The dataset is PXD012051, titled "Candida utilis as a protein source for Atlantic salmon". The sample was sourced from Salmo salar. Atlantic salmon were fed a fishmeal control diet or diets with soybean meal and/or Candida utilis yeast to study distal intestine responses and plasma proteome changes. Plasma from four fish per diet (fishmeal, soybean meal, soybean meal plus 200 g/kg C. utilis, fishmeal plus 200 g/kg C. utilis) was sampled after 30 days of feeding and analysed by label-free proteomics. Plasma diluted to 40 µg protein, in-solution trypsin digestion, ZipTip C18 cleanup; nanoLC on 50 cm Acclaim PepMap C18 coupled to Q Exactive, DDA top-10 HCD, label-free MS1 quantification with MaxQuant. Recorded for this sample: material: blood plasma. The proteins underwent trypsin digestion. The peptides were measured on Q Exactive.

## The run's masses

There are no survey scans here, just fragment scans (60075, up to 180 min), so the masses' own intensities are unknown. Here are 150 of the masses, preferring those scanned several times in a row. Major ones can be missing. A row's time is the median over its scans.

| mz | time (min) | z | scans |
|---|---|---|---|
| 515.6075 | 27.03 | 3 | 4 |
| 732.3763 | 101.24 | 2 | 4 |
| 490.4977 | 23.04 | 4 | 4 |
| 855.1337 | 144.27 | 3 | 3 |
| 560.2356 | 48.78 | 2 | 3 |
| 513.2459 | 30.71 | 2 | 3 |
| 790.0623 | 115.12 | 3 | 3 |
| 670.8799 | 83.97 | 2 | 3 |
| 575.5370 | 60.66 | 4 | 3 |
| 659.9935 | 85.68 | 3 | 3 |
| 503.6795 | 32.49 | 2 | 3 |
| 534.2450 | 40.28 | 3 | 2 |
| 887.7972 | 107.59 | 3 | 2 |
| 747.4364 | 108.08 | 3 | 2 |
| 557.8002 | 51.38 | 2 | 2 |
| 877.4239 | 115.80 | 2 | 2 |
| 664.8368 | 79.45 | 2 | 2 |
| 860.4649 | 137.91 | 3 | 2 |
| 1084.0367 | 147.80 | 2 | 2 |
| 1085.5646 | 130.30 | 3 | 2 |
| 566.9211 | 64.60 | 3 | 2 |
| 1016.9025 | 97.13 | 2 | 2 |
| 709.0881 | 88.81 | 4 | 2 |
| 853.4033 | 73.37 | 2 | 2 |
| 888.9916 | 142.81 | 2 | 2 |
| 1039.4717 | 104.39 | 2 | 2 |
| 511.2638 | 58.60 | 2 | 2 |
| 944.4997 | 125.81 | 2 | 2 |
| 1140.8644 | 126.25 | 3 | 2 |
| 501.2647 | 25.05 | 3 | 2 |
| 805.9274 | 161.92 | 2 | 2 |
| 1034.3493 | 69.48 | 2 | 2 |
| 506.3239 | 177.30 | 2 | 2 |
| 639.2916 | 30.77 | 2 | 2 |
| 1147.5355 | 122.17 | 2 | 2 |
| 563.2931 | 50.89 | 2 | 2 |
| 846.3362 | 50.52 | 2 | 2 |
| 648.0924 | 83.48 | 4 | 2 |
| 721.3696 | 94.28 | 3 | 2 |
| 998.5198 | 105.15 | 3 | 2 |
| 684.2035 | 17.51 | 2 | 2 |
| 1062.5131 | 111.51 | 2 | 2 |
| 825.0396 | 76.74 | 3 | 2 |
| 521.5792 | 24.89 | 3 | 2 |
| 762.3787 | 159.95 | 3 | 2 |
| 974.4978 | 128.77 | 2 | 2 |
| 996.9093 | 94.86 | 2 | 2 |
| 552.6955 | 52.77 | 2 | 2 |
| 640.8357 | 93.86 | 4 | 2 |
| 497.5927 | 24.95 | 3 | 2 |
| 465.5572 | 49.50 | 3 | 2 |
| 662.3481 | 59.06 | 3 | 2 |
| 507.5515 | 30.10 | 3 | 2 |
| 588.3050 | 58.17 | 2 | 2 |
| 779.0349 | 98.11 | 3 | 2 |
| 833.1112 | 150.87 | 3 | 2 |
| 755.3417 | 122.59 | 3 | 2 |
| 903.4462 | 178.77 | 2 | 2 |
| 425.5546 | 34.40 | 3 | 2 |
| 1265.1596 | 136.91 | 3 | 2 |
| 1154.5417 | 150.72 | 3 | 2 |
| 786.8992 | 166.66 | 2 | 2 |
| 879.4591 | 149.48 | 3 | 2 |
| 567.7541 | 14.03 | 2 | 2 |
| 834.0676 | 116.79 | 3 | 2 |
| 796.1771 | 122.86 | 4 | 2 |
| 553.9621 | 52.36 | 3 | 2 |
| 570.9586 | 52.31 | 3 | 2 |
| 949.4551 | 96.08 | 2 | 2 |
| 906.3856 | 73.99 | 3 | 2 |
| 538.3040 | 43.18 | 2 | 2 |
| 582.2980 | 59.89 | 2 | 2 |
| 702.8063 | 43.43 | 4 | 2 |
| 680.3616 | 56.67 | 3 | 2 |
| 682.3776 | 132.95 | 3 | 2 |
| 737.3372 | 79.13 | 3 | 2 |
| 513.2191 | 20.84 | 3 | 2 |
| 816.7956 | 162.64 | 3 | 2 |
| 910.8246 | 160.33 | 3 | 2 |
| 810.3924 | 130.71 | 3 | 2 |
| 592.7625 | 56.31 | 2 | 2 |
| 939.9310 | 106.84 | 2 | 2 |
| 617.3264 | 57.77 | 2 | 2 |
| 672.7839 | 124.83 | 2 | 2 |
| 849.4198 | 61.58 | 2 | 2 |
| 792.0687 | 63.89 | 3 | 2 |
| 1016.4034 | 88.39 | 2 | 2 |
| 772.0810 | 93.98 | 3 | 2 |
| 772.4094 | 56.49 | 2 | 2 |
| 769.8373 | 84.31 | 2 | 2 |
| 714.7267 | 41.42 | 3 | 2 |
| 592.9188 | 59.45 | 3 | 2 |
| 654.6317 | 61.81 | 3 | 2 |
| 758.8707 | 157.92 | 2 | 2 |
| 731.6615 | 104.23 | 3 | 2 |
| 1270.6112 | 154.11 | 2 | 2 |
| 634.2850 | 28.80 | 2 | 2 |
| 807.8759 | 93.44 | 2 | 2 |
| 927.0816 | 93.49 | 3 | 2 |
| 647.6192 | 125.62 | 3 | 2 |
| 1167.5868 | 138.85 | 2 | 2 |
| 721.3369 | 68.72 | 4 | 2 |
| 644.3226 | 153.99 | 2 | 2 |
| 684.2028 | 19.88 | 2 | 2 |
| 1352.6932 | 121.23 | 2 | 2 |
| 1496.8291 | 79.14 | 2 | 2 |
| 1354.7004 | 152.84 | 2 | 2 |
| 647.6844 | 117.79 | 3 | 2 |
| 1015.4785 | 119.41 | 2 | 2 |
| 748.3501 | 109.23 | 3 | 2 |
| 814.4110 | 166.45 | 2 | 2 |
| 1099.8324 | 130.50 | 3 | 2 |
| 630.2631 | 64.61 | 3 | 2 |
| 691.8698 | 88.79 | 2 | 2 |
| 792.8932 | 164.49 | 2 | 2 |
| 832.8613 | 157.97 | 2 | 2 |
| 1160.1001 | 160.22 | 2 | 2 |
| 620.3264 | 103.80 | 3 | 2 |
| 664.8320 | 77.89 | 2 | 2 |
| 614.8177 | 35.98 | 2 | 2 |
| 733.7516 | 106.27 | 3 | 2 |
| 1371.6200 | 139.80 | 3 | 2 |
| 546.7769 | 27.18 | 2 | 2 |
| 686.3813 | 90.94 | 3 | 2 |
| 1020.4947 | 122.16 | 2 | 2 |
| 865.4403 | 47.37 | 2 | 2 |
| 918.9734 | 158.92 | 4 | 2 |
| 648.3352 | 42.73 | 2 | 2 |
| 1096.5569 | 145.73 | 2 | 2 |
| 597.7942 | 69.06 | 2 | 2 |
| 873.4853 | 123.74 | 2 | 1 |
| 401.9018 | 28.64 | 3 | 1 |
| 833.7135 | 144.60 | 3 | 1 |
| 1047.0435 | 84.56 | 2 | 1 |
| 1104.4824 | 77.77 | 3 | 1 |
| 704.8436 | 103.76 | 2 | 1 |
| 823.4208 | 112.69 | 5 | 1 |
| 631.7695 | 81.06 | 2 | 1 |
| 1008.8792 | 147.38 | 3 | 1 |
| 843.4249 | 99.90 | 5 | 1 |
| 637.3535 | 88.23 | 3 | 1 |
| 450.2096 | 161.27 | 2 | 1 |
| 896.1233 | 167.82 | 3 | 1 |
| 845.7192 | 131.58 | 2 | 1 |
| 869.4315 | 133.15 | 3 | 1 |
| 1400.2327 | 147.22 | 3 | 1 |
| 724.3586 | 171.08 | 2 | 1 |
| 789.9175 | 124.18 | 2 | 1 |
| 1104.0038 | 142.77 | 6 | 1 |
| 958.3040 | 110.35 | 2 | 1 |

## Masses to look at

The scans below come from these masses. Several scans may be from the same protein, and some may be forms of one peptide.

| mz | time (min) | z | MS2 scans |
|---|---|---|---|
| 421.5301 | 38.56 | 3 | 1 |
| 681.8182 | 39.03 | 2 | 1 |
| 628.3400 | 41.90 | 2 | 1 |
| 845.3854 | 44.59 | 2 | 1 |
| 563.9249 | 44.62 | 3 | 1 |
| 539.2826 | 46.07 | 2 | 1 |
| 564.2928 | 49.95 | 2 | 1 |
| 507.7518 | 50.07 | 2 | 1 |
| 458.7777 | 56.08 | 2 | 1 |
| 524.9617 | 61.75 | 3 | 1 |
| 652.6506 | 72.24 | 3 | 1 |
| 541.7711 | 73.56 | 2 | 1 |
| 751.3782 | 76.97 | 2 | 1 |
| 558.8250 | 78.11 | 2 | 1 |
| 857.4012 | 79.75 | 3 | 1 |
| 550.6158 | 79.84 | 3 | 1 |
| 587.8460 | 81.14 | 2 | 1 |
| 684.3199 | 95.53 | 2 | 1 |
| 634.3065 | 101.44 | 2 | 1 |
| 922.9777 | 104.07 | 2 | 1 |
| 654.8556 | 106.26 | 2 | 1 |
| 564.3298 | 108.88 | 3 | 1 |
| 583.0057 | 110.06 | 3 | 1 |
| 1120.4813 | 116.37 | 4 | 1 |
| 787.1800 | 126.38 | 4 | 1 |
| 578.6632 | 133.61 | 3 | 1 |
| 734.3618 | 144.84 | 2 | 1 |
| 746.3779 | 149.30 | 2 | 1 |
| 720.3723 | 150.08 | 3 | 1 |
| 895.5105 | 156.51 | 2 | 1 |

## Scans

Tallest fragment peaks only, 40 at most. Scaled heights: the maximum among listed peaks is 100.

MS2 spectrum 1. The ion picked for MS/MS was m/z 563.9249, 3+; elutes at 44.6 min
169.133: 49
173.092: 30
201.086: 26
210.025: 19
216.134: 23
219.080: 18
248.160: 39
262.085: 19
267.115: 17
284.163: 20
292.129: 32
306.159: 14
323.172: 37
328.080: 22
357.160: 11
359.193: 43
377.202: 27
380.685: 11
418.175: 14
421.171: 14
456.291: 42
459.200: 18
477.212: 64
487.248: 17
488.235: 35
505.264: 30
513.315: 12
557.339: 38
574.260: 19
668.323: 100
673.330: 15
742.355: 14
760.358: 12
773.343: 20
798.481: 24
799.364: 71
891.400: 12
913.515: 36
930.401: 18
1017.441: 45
Suggested sequence: SKTC(+57.02)PVSMMYQETK (0.99)
Source protein: Antithrombin-III (antithrombin, Q9PTA8)
Peak annotations:
248.160 y_2
377.202 y_3
505.264 y_4
668.323 y_5
799.364 y_6
930.401 y_7
1017.441 y_8
216.134 b_2
477.212 b_4
574.260 b_5
673.330 b_6
760.358 b_7
380.685 b_7^2
891.400 b_8
359.193 y_3-18
487.248 y_4-18
488.235 y_4-17
459.200 b_4-18
742.355 b_7-18
219.080 int. SM
262.085 int. TC(+57.02)
292.129 int. YQ
357.160 int. C(+57.02)PV
421.171 int. YQE

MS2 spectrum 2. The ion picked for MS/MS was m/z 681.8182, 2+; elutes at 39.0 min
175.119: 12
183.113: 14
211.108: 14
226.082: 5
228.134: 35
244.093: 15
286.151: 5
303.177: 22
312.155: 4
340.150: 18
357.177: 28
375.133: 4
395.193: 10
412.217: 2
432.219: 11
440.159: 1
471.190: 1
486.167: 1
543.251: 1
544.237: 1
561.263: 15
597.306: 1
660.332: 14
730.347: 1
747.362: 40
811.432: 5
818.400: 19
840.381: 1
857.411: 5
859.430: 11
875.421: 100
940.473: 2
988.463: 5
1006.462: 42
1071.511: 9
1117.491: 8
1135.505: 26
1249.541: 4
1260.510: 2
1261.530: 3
Suggested sequence: LNEMGASVEEQR (0.75)
Peak annotations:
175.119 y_1
303.177 y_2
432.219 y_3
561.263 y_4
660.332 y_5
747.362 y_6
818.400 y_7
875.421 y_8
1006.462 y_9
1135.505 y_10
1249.541 y_11
228.134 b_2
357.177 b_3
286.151 y_2-17
543.251 y_4-18
544.237 y_4-17
857.411 y_8-18
1117.491 y_10-18
211.108 b_2-17
340.150 b_3-17
471.190 b_4-17
226.082 int. NE-18
244.093 int. NE
375.133 int. NEM

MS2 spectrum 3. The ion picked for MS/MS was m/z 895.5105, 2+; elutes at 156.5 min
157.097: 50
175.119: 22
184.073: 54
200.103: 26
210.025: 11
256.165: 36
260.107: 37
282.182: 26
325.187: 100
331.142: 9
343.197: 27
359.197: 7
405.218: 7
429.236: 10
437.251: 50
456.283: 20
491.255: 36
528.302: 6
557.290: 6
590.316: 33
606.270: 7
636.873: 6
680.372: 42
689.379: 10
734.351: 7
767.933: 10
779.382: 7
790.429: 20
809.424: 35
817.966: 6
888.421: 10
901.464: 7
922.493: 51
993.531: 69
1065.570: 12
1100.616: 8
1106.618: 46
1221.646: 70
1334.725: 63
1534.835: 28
Suggested sequence: (+43.01)-LVSLLDLALEKDYVR (0.85)
Source protein: Alpha-amylase (LOC100136478, A0ABM3EGJ1)
Peak annotations:
175.119 y_1
437.251 y_3
680.372 y_5
809.424 y_6
922.493 y_7
993.531 y_8
1106.618 y_9
1221.646 y_10
1334.725 y_11
1534.835 y_13
767.933 y_13^2
157.097 b_1
256.165 b_2
343.197 b_3
456.283 b_4
325.187 b_3-18
429.236 int. SLLD

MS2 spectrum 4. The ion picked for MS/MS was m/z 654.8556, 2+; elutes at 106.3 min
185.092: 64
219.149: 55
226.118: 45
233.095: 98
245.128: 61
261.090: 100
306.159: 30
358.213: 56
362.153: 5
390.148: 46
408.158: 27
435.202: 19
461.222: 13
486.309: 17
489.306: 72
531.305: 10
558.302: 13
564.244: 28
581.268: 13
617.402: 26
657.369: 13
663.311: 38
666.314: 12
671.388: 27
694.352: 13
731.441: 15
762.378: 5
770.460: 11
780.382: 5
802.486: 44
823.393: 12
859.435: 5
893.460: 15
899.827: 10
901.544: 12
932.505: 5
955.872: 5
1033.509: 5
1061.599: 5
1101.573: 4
Suggested sequence: EMFVANKPFLL (0.99)
Source protein: Antithrombin-III (antithrombin, Q9PTA8)
Peak annotations:
489.306 y_4
617.402 y_5
731.441 y_6
802.486 y_7
901.544 y_8
261.090 b_2
408.158 b_3
390.148 b_3-18
233.095 a_2
245.128 int. PF
358.213 int. PFL
486.309 int. KPFL

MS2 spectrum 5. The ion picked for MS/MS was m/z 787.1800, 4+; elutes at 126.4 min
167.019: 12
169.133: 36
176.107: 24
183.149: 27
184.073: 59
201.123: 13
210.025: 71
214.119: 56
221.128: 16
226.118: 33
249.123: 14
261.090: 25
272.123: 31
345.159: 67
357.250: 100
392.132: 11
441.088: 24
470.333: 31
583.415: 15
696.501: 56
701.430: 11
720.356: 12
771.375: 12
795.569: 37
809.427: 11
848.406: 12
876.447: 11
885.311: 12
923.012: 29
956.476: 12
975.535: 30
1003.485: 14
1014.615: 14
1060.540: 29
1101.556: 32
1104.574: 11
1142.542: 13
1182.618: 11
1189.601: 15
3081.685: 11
Suggested sequence: FTEDKVQVLELPYRGDDITMVLILPLK (0.90)
Source protein: Antithrombin-III (antithrombin, Q9PTA8)
Peak annotations:
357.250 y_3
470.333 y_4
583.415 y_5
696.501 y_6
795.569 y_7
249.123 b_2
720.356 b_6
848.406 b_7
1189.601 b_10
1003.485 b_17^2
1101.556 b_19-18^2
221.128 a_2

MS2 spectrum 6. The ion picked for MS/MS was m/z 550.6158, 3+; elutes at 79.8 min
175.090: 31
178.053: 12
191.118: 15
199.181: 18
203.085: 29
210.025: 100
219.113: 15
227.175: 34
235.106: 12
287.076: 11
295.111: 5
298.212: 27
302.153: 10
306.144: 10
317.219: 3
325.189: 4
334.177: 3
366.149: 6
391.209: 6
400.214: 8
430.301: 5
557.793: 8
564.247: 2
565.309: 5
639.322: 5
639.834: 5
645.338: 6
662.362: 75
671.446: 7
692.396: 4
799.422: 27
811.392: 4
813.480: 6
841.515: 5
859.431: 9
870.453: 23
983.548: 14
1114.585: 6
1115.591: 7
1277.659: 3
Suggested sequence: MAVAYMLAHPYGVAR (0.99)
Source protein: Alpha-amylase (LOC100136478, A0ABM3EGJ1)
Peak annotations:
565.309 y_5
662.362 y_6
799.422 y_7
400.214 y_7^2
870.453 y_8
983.548 y_9
1114.585 y_10
557.793 y_10^2
1277.659 y_11
639.322 y_11^2
203.085 b_2
302.153 b_3
645.338 y_6-17
175.090 a_2
235.106 int. AY
295.111 int. YM
334.177 int. VAY
366.149 int. AYM
1115.591 y_10 iso1

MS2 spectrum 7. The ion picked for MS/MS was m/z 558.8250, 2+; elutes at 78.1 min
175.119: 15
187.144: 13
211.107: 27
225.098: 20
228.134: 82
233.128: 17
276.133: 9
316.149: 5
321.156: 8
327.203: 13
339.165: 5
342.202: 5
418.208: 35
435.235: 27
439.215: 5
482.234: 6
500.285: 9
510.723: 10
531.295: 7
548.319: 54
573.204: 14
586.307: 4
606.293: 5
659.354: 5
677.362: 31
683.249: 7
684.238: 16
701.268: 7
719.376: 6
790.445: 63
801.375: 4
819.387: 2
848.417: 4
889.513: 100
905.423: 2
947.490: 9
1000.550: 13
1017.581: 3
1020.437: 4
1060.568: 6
Suggested sequence: VQVLELPYR (0.99)
Source protein: Antithrombin-III (antithrombin, Q9PTA8)
Peak annotations:
175.119 y_1
435.235 y_3
548.319 y_4
677.362 y_5
790.445 y_6
889.513 y_7
1017.581 y_8
228.134 b_2
327.203 b_3
321.156 y_2-17
418.208 y_3-17
531.295 y_4-17
659.354 y_5-18
1000.550 y_8-17
500.285 y_8-18^2
211.107 b_2-17
342.202 int. VLE

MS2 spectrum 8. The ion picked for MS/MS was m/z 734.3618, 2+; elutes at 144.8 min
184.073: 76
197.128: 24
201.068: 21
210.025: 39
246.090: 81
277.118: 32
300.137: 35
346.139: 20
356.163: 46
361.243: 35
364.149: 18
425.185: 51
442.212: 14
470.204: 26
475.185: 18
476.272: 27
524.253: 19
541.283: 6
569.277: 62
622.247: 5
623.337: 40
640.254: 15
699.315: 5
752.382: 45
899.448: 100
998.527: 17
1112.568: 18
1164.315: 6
Suggested sequence: (-17.03)-QIMNVFEFDTIK (0.99)
Source protein: Antithrombin-III (antithrombin, Q9PTA8)
Peak annotations:
361.243 y_3
476.272 y_4
623.337 y_5
752.382 y_6
899.448 y_7
998.527 y_8
1112.568 y_9
356.163 b_3
470.204 b_4
569.277 b_5
699.315 b_6-17
197.128 a_2
442.212 a_4
541.283 a_5
246.090 int. MN
277.118 int. FE
346.139 int. FDT-18
364.149 int. FDT

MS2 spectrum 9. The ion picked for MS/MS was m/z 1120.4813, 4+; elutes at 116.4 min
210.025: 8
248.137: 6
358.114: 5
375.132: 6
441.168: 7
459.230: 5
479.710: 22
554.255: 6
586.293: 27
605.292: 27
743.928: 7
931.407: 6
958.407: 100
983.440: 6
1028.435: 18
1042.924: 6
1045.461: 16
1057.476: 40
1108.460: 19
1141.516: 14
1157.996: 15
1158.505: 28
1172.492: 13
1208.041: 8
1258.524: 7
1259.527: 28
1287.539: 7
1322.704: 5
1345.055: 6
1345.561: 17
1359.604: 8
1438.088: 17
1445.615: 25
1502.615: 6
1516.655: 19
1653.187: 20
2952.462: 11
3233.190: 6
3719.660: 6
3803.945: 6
Suggested sequence: QFSLEP(+15.99)DNNISGGVEGEDC(+57.02)VVMESNTHAWSDVPC(+57.02)DFTYR at M+1 (0.90)
Source protein: C type lectin receptor B isoform X1 (LOC100136447, A0ABM3ERE1)
Peak annotations:
586.293 y_4
958.407 y_7
479.710 y_7^2
1057.476 y_8
1172.492 y_9
1259.527 y_10
1445.615 y_11
1516.655 y_12
1042.924 y_17^2
1108.460 y_18^2
1157.996 y_19^2
1287.539 y_21^2
1345.055 y_22^2
1438.088 y_24^2
1502.615 y_25^2
605.292 b_5
459.230 b_4-17
248.137 a_2
375.132 int. DC(+57.02)V
1158.505 y_19^2 iso1
1345.561 y_22^2 iso1

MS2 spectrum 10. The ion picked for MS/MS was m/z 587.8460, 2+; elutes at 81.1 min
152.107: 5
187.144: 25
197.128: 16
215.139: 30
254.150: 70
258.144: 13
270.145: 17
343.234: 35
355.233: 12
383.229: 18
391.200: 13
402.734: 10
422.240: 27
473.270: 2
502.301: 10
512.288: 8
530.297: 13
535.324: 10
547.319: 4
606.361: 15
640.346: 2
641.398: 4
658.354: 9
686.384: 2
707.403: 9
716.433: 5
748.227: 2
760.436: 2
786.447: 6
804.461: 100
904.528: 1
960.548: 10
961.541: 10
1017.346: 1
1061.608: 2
Suggested sequence: LTGVPTALFQK (0.99)
Source protein: Leucine-rich alpha-2-glycoprotein isoform X1 (LOC106571173, A0A1S3M888)
Peak annotations:
422.240 y_3
535.324 y_4
606.361 y_5
707.403 y_6
804.461 y_7
402.734 y_7^2
960.548 y_9
1061.608 y_10
215.139 b_2
258.144 y_2-17
786.447 y_7-18
197.128 b_2-18
254.150 b_3-18
187.144 a_2
270.145 int. PTA
383.229 int. PTAL
530.297 int. PTALF
658.354 int. PTALFQ

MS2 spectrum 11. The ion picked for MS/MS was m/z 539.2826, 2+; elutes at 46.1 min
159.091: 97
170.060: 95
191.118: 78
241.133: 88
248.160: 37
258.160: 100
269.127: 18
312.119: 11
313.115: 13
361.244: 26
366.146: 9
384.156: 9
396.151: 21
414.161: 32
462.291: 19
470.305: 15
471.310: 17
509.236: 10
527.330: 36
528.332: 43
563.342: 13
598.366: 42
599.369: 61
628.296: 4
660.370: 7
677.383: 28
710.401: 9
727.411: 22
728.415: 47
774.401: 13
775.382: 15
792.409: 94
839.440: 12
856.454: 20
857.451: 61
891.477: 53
Suggested sequence: WVDNTTLTK (0.99)
Source protein: C type lectin receptor B isoform X1 (LOC100136447, A0ABM3ERE1)
Peak annotations:
248.160 y_2
361.244 y_3
462.291 y_4
563.342 y_5
677.383 y_6
792.409 y_7
891.477 y_8
774.401 y_7-18
775.382 y_7-17
258.160 a_2
159.091 imm(W)
Probably co-isolated: AFEEAGPVVR (2+, m/z 537.78): y_4 470.305, y_5 527.330, y_6 598.366, y_7 727.411, y_8 856.454

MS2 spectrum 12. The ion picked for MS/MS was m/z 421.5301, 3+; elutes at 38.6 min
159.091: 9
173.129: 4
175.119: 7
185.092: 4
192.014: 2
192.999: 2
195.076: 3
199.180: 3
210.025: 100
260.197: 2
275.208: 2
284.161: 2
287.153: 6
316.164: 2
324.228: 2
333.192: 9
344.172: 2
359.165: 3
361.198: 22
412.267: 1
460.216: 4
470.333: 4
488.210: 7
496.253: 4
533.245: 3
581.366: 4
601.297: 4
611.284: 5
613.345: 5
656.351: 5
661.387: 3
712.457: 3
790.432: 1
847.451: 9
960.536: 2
Suggested sequence: SDRELEGDWR (0.99)
Source protein: C type lectin receptor B isoform X1 (LOC100136447, A0ABM3ERE1)
Peak annotations:
175.119 y_1
361.198 y_2
533.245 y_4
359.165 b_3
488.210 b_4
601.297 b_5
344.172 y_2-17
460.216 a_4
159.091 imm(W)

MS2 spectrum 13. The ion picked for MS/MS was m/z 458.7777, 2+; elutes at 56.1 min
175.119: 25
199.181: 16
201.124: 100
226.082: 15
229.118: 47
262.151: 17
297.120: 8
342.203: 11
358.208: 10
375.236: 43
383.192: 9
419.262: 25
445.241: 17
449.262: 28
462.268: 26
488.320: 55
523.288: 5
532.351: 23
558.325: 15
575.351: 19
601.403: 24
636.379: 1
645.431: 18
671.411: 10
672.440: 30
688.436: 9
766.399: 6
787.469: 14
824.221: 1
Suggested sequence: no peptide assigned

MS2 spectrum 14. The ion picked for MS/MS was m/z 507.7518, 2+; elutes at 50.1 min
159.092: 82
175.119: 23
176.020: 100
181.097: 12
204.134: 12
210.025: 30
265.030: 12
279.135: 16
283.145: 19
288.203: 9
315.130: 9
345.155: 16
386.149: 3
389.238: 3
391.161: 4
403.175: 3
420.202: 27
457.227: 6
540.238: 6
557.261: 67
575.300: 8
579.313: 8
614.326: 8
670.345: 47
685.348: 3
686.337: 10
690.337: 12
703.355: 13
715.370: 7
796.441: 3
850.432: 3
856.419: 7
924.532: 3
Suggested sequence: TGWLHNMR (0.99)
Source protein: Antithrombin-III (antithrombin, Q9PTA8)
Peak annotations:
175.119 y_1
420.202 y_3
557.261 y_4
279.135 y_4^2
670.345 y_5
856.419 y_6
457.227 y_7^2
345.155 b_3
403.175 y_3-17
540.238 y_4-17
159.092 imm(W)

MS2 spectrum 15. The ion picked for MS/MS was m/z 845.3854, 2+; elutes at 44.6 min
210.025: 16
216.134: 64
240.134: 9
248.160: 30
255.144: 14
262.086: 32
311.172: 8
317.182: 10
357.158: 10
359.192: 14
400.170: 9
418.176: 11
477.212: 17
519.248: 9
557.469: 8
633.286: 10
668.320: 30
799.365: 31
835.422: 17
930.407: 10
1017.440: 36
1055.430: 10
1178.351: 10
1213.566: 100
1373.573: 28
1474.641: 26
The same neutral mass as scan 1, at another charge and at about the same time. Shared peaks include that scan's b_2, b_4, y_2, y_5, y_6, y_7 and y_8.
Suggested sequence: SKTC(+57.02)PVSMMYQETK (0.99)
Source protein: Antithrombin-III (antithrombin, Q9PTA8)
Peak annotations:
248.160 y_2
668.320 y_5
799.365 y_6
930.407 y_7
1017.440 y_8
1213.566 y_10
1373.573 y_11
1474.641 y_12
216.134 b_2
317.182 b_3
477.212 b_4
359.192 y_3-18
262.086 int. TC(+57.02)
357.158 int. C(+57.02)PV

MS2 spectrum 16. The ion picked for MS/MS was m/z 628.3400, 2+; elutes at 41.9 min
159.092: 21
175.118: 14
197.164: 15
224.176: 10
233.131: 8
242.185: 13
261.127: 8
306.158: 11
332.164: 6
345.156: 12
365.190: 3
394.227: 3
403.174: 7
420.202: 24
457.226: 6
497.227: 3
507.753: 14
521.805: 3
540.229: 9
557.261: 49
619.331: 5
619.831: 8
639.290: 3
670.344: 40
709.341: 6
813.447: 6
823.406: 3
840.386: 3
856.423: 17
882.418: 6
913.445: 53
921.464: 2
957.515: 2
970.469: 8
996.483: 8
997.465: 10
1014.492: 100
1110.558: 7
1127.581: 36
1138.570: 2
Against scan 14, this peptide measures about 241.18 Da heavier. Shared peaks include scan 14's y_1, y_3, y_4, y_5, y_6 and y_7^2.
Suggested sequence: KLTGWLHNMR (0.99)
Source protein: Antithrombin-III (antithrombin, Q9PTA8)
Peak annotations:
175.118 y_1
306.158 y_2
420.202 y_3
557.261 y_4
670.344 y_5
856.423 y_6
913.445 y_7
457.226 y_7^2
1014.492 y_8
507.753 y_8^2
1127.581 y_9
242.185 b_2
403.174 y_3-17
540.229 y_4-17
996.483 y_8-18
997.465 y_8-17
1110.558 y_9-17
224.176 b_2-18
619.331 p-18^2
619.831 p-17^2
345.156 int. TGW
365.190 int. LHN
159.092 imm(W)

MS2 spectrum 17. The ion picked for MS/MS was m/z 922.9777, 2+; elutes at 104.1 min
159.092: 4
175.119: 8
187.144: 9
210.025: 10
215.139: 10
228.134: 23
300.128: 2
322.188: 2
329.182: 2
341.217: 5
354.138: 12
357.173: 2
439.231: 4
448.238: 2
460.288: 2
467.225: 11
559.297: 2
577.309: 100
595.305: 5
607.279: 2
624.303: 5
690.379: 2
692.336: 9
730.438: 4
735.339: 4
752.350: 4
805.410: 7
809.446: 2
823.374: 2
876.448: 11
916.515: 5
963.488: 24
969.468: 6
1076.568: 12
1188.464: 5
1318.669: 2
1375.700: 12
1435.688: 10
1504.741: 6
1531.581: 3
Suggested sequence: LNLEGNQLSALDPSAFR (0.99)
Source protein: Leucine-rich alpha-2-glycoprotein isoform X1 (LOC106571173, A0A1S3M888)
Peak annotations:
175.119 y_1
322.188 y_2
577.309 y_5
692.336 y_6
805.410 y_7
876.448 y_8
963.488 y_9
1076.568 y_10
1318.669 y_12
1375.700 y_13
1504.741 y_14
228.134 b_2
341.217 b_3
559.297 y_5-18
624.303 b_6-17
752.350 b_7-17
1435.688 b_14-17
300.128 int. GNQ
329.182 int. QLS

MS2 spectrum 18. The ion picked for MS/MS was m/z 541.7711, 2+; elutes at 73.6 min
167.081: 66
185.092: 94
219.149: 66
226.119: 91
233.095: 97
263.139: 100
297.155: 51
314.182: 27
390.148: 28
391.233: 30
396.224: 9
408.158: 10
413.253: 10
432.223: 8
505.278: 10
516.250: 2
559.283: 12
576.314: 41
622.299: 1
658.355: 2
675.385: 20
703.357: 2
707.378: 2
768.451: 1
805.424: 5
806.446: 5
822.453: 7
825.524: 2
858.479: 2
Compared with scan 4, this peptide measures about 226.17 Da lighter. Shared peaks include that scan's b_3. Moved by the same mass: that scan's y_4 to 263.139 (y_2 here), y_5 to 391.233 (y_3 here), y_6 to 505.278 (y_4 here), y_7 to 576.314 (y_5 here), y_8 to 675.385 (y_6 here).
Suggested sequence: EMFVANKPF (0.99)
Source protein: Antithrombin-III (antithrombin, Q9PTA8)
Peak annotations:
263.139 y_2
391.233 y_3
505.278 y_4
576.314 y_5
675.385 y_6
822.453 y_7
408.158 b_3
559.283 y_5-17
658.355 y_6-17
805.424 y_7-17
390.148 b_3-18
233.095 a_2
314.182 int. ANK
413.253 int. VANK
432.223 int. FVAN

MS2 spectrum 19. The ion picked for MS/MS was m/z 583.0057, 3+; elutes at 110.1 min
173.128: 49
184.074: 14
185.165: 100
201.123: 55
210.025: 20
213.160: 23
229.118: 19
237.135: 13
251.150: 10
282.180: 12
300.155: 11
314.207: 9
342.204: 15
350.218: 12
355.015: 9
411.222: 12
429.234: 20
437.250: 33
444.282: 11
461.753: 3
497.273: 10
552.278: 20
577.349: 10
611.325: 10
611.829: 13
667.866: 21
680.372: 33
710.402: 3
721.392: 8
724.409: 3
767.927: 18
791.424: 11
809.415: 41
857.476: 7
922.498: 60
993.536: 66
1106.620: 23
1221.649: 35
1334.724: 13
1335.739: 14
Against scan 3, this peptide measures about 43.01 Da lighter. Shared peaks include that scan's y_5, y_6, y_7, y_8, y_9, y_10, y_11 and y_13^2. Moved by the same mass: that scan's b_2 to 213.160.
Suggested sequence: LVSLLDLALEKDYVR (0.99)
Source protein: Alpha-amylase (LOC100136478, A0ABM3EGJ1)
Peak annotations:
437.250 y_3
552.278 y_4
680.372 y_5
809.415 y_6
922.498 y_7
461.753 y_7^2
993.536 y_8
497.273 y_8^2
1106.620 y_9
1221.649 y_10
611.325 y_10^2
1334.724 y_11
667.866 y_11^2
724.409 y_12^2
767.927 y_13^2
213.160 b_2
282.180 b_3-18
185.165 a_2
173.128 int. SL-28
201.123 int. SL
229.118 int. LD
300.155 int. DLA
314.207 int. SLL
342.204 int. LLD
429.234 int. SLLD
611.829 y_10^2 iso1
1335.739 y_11 iso1

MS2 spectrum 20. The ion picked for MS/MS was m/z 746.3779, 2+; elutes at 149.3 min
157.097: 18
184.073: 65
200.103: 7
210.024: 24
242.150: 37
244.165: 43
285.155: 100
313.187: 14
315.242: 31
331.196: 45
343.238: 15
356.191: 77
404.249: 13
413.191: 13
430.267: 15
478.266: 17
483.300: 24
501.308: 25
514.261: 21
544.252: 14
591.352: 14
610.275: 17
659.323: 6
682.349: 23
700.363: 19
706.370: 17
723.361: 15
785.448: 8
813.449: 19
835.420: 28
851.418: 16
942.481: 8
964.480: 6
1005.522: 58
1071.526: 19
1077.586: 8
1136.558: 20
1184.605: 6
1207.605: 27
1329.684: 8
Suggested sequence: (+43.01)-LQAMGLEDLFSPK (0.90)
Source protein: Antithrombin-III (antithrombin, Q9PTA8)
Peak annotations:
244.165 y_2
331.196 y_3
478.266 y_4
591.352 y_5
706.370 y_6
835.420 y_7
1005.522 y_9
1136.558 y_10
1207.605 y_11
157.097 b_1
285.155 b_2
356.191 b_3
544.252 b_5
313.187 y_3-18
659.323 y_12-18^2
200.103 int. QA

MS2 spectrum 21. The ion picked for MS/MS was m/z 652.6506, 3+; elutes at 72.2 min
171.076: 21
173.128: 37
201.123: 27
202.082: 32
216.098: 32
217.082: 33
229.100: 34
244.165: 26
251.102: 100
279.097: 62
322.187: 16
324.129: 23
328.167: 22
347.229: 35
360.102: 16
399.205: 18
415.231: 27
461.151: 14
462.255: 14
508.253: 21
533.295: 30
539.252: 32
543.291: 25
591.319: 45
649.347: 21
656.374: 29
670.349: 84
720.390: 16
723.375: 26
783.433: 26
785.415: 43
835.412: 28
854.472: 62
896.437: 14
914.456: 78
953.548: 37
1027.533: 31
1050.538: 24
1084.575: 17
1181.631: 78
Suggested sequence: ISNTDEDPMVAIHADSKL (0.99)
Source protein: Alpha-amylase (LOC100136478, A0ABM3EGJ1)
Peak annotations:
347.229 y_3
462.255 y_4
533.295 y_5
670.349 y_6
783.433 y_7
854.472 y_8
953.548 y_9
1084.575 y_10
1181.631 y_11
591.319 y_11^2
201.123 b_2
173.128 a_2
322.187 int. AIH
324.129 int. HAD
328.167 int. PMV
360.102 int. DED
399.205 int. PMVA
461.151 int. TDED
649.347 int. PMVAIH
Probably co-isolated: DYIEELQGNPK (2+, m/z 653.32): y_2 244.165, b_2 279.097, y_4 415.231, y_5 543.291, y_6 656.374, y_7 785.415, y_8 914.456, y_9 1027.533

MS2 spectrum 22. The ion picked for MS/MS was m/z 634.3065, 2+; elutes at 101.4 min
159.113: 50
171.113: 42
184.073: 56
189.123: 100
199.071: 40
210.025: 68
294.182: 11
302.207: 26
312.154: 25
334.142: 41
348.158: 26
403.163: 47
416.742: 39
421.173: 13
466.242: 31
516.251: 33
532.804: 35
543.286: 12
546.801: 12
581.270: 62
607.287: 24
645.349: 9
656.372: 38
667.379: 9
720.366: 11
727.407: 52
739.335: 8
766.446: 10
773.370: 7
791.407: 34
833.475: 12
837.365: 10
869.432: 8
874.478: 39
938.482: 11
Suggested sequence: SVM(+15.99)SLTDSELGL (0.90)
Source protein: Leucine-rich alpha-2-glycoprotein isoform X1 (LOC106571173, A0A1S3M888)
Peak annotations:
189.123 y_2
302.207 y_3
334.142 b_3
421.173 b_4
837.365 b_8
171.113 y_2-18
403.163 b_4-18
516.251 b_5-18
773.370 b_8-64
159.113 a_2
348.158 int. M(+15.99)SL

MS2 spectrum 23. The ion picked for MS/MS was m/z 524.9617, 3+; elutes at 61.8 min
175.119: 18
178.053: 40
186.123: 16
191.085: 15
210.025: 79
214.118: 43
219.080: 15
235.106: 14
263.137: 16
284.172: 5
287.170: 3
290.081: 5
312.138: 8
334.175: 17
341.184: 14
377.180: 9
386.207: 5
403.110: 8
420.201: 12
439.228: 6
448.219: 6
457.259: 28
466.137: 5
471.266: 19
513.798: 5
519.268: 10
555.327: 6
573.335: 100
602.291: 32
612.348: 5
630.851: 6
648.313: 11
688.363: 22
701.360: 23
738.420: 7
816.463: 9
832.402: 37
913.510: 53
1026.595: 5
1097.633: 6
Suggested sequence: VNVYALPKDPTISR (0.99)
Source protein: Vascular cell adhesion protein 1 isoform X1 (LOC106598299, A0A1S3QXK6)
Peak annotations:
175.119 y_1
573.335 y_5
287.170 y_5^2
688.363 y_6
816.463 y_7
913.510 y_8
457.259 y_8^2
1026.595 y_9
513.798 y_9^2
1097.633 y_10
630.851 y_11^2
214.118 b_2
555.327 y_5-18
186.123 a_2
235.106 int. YA
263.137 int. VY
334.175 int. VYA
341.184 int. PKD
377.180 int. NVY
448.219 int. NVYA
Probably co-isolated: SMMVYYTR (2+, m/z 525.74): b_2 219.080, y_3 439.228, y_4 602.291, y_5 701.360, y_6 832.402

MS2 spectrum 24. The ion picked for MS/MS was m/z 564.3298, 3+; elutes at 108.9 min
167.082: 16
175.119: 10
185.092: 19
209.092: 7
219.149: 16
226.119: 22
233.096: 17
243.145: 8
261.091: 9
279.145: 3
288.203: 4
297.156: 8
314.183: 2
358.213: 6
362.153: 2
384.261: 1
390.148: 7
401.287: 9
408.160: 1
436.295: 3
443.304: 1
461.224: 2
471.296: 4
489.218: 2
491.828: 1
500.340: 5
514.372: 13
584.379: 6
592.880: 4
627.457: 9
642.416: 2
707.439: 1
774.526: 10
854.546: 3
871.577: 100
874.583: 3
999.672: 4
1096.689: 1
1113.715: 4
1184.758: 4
Relative to scan 4, this peptide measures about 382.27 Da heavier. The peaks in common include that scan's b_2 and b_3. Shifted by that mass: scan 4's y_4 to 871.577 (y_7 here), y_5 to 999.672 (y_8 here), y_6 to 1113.715 (y_9 here), y_7 to 1184.758 (y_10 here).
Suggested sequence: EMFVANKPFLLLIR (0.99)
Source protein: Antithrombin-III (antithrombin, Q9PTA8)
Peak annotations:
175.119 y_1
288.203 y_2
401.287 y_3
514.372 y_4
627.457 y_5
774.526 y_6
871.577 y_7
436.295 y_7^2
999.672 y_8
500.340 y_8^2
1113.715 y_9
1184.758 y_10
592.880 y_10^2
642.416 y_11^2
261.091 b_2
408.160 b_3
384.261 y_3-17
854.546 y_7-17
491.828 y_8-17^2
1096.689 y_9-17
707.439 y_12-17^2
390.148 b_3-18
489.218 b_4-18
233.096 a_2
243.145 int. NK
314.183 int. ANK
358.213 int. PFL
471.296 int. PFLL
584.379 int. PFLLL

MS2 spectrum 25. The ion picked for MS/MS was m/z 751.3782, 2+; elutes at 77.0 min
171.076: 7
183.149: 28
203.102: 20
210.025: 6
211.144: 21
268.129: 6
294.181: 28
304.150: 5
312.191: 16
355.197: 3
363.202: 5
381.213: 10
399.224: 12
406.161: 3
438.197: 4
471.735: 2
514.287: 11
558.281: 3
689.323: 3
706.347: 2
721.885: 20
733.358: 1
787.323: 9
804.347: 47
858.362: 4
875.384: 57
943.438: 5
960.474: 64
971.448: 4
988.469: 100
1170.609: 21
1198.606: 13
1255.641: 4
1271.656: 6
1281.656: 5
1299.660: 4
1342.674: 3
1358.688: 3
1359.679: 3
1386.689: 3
Suggested sequence: RIC(+57.02)QMDAIPITSP (0.99)
Source protein: C type lectin receptor B isoform X1 (LOC100136447, A0ABM3ERE1)
Peak annotations:
203.102 y_2
304.150 y_3
514.287 y_5
558.281 b_4
689.323 b_5
804.347 b_6
875.384 b_7
438.197 b_7^2
988.469 b_8
1198.606 b_10
1299.660 b_11
1386.689 b_12
399.224 y_4-18
787.323 b_6-17
858.362 b_7-17
971.448 b_8-17
960.474 a_8
1170.609 a_10
1271.656 a_11
1358.688 a_12
183.149 int. IP-28
211.144 int. IP
294.181 int. PIT-18
312.191 int. PIT

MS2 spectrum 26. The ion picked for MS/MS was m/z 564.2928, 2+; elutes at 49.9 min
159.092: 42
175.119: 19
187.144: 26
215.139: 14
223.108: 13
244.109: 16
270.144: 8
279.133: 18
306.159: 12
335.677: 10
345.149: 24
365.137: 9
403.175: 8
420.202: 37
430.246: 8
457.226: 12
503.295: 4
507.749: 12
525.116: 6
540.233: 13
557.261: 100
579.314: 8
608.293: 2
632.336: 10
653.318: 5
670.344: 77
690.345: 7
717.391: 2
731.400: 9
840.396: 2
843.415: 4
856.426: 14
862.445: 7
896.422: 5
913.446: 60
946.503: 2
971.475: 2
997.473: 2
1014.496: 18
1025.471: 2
Against scan 14, this peptide measures about 113.08 Da heavier. The peaks in common include that scan's y_1, y_3, y_4, y_4^2, y_5, y_6 and y_7^2.
Suggested sequence: LTGWLHNMR (0.99)
Source protein: Antithrombin-III (antithrombin, Q9PTA8)
Peak annotations:
175.119 y_1
306.159 y_2
420.202 y_3
557.261 y_4
279.133 y_4^2
670.344 y_5
335.677 y_5^2
856.426 y_6
913.446 y_7
457.226 y_7^2
1014.496 y_8
507.749 y_8^2
215.139 b_2
403.175 y_3-17
540.233 y_4-17
653.318 y_5-17
896.422 y_7-17
997.473 y_8-17
187.144 a_2
244.109 int. GW
159.092 imm(W)

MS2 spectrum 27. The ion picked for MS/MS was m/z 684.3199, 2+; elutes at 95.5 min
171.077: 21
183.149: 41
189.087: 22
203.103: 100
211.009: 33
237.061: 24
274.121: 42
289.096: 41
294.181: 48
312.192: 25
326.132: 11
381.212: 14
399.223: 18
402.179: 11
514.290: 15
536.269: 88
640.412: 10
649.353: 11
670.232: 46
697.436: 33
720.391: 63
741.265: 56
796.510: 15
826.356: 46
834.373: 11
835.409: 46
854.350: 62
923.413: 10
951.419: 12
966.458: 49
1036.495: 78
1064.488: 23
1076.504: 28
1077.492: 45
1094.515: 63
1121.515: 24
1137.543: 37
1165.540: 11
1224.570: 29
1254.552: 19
Compared with scan 25, this peptide measures about 134.12 Da lighter. The peaks in common include that scan's y_2 and y_5. Moved by the same mass: scan 25's b_6 to 670.232 (b_5 here), b_7 to 741.265 (b_6 here), b_8 to 854.350 (b_7 here), b_10 to 1064.488 (b_9 here), b_11 to 1165.540 (b_10 here).
Suggested sequence: IC(+57.02)QMDAIPITSP and a sodium ion in place of a proton (+21.982 Da), position not fixed by the fragments (0.90)
Source protein: C type lectin receptor B isoform X1 (LOC100136447, A0ABM3ERE1)
Peak annotations:
203.103 y_2
514.290 y_5
835.409 y_8
966.458 y_9
1094.515 y_10
1254.552 y_11
274.121 b_2
402.179 b_3
670.232 b_5
741.265 b_6
854.350 b_7
951.419 b_8
1064.488 b_9
1165.540 b_10
399.223 y_4-18
1076.504 y_10-18
1077.492 y_10-17
826.356 a_7
923.413 a_8
1036.495 a_9
1137.543 a_10
171.077 int. TS-18
189.087 int. TS
289.096 int. C(+57.02)Q
294.181 int. PIT-18
312.192 int. PIT

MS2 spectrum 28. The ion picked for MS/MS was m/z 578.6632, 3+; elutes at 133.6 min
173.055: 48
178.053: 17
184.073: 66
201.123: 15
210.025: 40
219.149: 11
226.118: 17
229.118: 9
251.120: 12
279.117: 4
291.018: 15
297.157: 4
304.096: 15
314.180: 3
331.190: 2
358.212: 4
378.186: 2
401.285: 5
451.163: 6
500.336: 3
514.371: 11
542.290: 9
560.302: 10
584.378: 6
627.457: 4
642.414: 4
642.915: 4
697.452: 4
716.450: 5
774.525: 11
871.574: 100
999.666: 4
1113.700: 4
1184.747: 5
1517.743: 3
Relative to scan 24, this peptide measures about 43.00 Da heavier. Shared peaks include that scan's y_5, y_6, y_7, y_8, y_8^2, y_9, y_10 and y_11^2. Shifted by that mass: scan 24's b_2 to 304.096, b_3 to 451.163.
Suggested sequence: (+43.01)-EMFVANKPFLLLIR (0.90)
Source protein: Antithrombin-III (antithrombin, Q9PTA8)
Peak annotations:
401.285 y_3
514.371 y_4
627.457 y_5
774.525 y_6
871.574 y_7
999.666 y_8
500.336 y_8^2
1113.700 y_9
1184.747 y_10
642.414 y_11^2
173.055 b_1
304.096 b_2
451.163 b_3
251.120 int. MF-28
279.117 int. MF
314.180 int. ANK
358.212 int. PFL
378.186 int. MFV
584.378 int. PFLLL
642.915 y_11^2 iso1

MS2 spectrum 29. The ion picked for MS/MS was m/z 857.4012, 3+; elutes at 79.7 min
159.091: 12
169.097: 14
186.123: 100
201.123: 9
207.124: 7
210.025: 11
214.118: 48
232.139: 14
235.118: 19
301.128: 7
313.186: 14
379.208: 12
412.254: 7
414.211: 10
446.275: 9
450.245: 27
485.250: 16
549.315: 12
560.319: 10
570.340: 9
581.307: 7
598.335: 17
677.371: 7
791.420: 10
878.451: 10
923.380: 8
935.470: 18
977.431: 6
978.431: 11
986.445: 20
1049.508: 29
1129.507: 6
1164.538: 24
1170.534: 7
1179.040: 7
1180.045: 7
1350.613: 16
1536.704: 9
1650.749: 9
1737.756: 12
Suggested sequence: NVVTGQPHSNWWDNGSNQVAFGR (0.99)
Source protein: Alpha-amylase (LOC100136478, A0ABM3EGJ1)
Peak annotations:
232.139 y_2
379.208 y_3
450.245 y_4
549.315 y_5
677.371 y_6
791.420 y_7
878.451 y_8
935.470 y_9
1049.508 y_10
1164.538 y_11
1350.613 y_12
1536.704 y_13
1650.749 y_14
1737.756 y_15
986.445 y_17^2
1129.507 y_20^2
1179.040 y_21^2
214.118 b_2
313.186 b_3
977.431 y_17-18^2
1170.534 y_21-17^2
581.307 b_6-18
186.123 a_2
201.123 int. VT
207.124 int. PH-28
235.118 int. PH
301.128 int. NW
159.091 imm(W)

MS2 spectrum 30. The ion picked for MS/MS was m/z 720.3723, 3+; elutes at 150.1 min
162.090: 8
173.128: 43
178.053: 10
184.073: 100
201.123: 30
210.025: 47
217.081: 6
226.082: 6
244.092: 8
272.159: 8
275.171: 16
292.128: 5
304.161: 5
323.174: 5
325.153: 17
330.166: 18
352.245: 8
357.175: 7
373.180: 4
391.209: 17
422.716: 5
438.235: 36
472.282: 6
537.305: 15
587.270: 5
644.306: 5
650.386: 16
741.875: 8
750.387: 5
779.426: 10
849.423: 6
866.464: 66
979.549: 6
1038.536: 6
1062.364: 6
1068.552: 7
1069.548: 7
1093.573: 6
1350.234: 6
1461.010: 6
Suggested sequence: SLAFNEIYQNISELVYGAK (0.99)
Source protein: Antithrombin-III (antithrombin, Q9PTA8)
Peak annotations:
275.171 y_3
438.235 y_4
537.305 y_5
650.386 y_6
779.426 y_7
866.464 y_8
979.549 y_9
1093.573 y_10
201.123 b_2
272.159 b_3
849.423 y_8-17
644.306 b_6-18
173.128 a_2
217.081 int. SE
226.082 int. NE-18
244.092 int. NE
292.128 int. YQ
330.166 int. ISE
357.175 int. NEI

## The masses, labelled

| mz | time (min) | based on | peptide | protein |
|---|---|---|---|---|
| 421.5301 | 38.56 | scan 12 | SDRELEGDWR | C type lectin receptor B isoform X1 (A0ABM3ERE1) |
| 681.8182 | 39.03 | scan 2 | LNEMGASVEEQR (uncertain) | - |
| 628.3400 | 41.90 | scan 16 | KLTGWLHNMR | antithrombin |
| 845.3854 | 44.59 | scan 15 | SKTC(+57.02)PVSMMYQETK | antithrombin |
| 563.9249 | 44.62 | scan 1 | SKTC(+57.02)PVSMMYQETK | antithrombin |
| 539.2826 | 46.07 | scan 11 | WVDNTTLTK | C type lectin receptor B isoform X1 (A0ABM3ERE1) |
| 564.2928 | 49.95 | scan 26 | LTGWLHNMR | antithrombin |
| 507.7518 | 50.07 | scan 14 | TGWLHNMR | antithrombin |
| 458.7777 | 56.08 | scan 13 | no label | - |
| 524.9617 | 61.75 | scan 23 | VNVYALPKDPTISR | Vascular cell adhesion protein 1 isoform X1 (A0A1S3QXK6) |
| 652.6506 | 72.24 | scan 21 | ISNTDEDPMVAIHADSKL | Alpha-amylase (A0ABM3EGJ1) |
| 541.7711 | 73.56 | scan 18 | EMFVANKPF | antithrombin |
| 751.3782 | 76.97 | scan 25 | RIC(+57.02)QMDAIPITSP | C type lectin receptor B isoform X1 (A0ABM3ERE1) |
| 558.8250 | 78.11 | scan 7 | VQVLELPYR | antithrombin |
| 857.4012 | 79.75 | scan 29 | NVVTGQPHSNWWDNGSNQVAFGR | Alpha-amylase (A0ABM3EGJ1) |
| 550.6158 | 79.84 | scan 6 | MAVAYMLAHPYGVAR | Alpha-amylase (A0ABM3EGJ1) |
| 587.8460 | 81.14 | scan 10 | LTGVPTALFQK | Leucine-rich alpha-2-glycoprotein isoform X1 (A0A1S3M888) |
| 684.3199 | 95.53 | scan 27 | IC(+57.02)QMDAIPITSP with a sodium ion in place of a proton (+21.982 Da); the site is not settled | C type lectin receptor B isoform X1 (A0ABM3ERE1) |
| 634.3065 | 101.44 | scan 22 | SVM(+15.99)SLTDSELGL | Leucine-rich alpha-2-glycoprotein isoform X1 (A0A1S3M888) |
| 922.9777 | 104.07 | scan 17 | LNLEGNQLSALDPSAFR | Leucine-rich alpha-2-glycoprotein isoform X1 (A0A1S3M888) |
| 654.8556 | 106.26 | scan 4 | EMFVANKPFLL | antithrombin |
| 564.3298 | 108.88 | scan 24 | EMFVANKPFLLLIR | antithrombin |
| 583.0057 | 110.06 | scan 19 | LVSLLDLALEKDYVR | Alpha-amylase (A0ABM3EGJ1) |
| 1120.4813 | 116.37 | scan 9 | QFSLEP(+15.99)DNNISGGVEGEDC(+57.02)VVMESNTHAWSDVPC(+57.02)DFTYR at M+1 | C type lectin receptor B isoform X1 (A0ABM3ERE1) |
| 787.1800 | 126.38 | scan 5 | FTEDKVQVLELPYRGDDITMVLILPLK | antithrombin |
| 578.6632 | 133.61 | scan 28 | (+43.01)-EMFVANKPFLLLIR | antithrombin |
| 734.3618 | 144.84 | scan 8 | (-17.03)-QIMNVFEFDTIK | antithrombin |
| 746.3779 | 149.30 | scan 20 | (+43.01)-LQAMGLEDLFSPK | antithrombin |
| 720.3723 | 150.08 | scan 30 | SLAFNEIYQNISELVYGAK | antithrombin |
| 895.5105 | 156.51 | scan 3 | (+43.01)-LVSLLDLALEKDYVR | Alpha-amylase (A0ABM3EGJ1) |

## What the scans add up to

- Scans 1, 4, 5, 7, 8, 14, 15, 16, 18, 20, 24, 26, 28 and 30: 12 peptides of Antithrombin-III (antithrombin, Q9PTA8). These scans cover residues 120-131, 170-188, 263-276, 282-308, 323-332, 355-367 and 420-433 of its 452 residues.
- Scans 3, 6, 19, 21 and 29: 4 peptides of Alpha-amylase (LOC100136478, A0ABM3EGJ1). These scans cover residues 178-192, 339-353, 409-431 and 489-506 of its 506 residues.
- Scans 9, 11, 12, 25 and 27: 5 peptides of C type lectin receptor B isoform X1 (LOC100136447, A0ABM3ERE1). These scans cover residues 181-199 and 204-255 of its 255 residues.
- Scans 10, 17 and 22: 3 peptides of Leucine-rich alpha-2-glycoprotein isoform X1 (LOC106571173, A0A1S3M888). These scans cover residues 207-217, 248-264 and 370-381 of its 381 residues.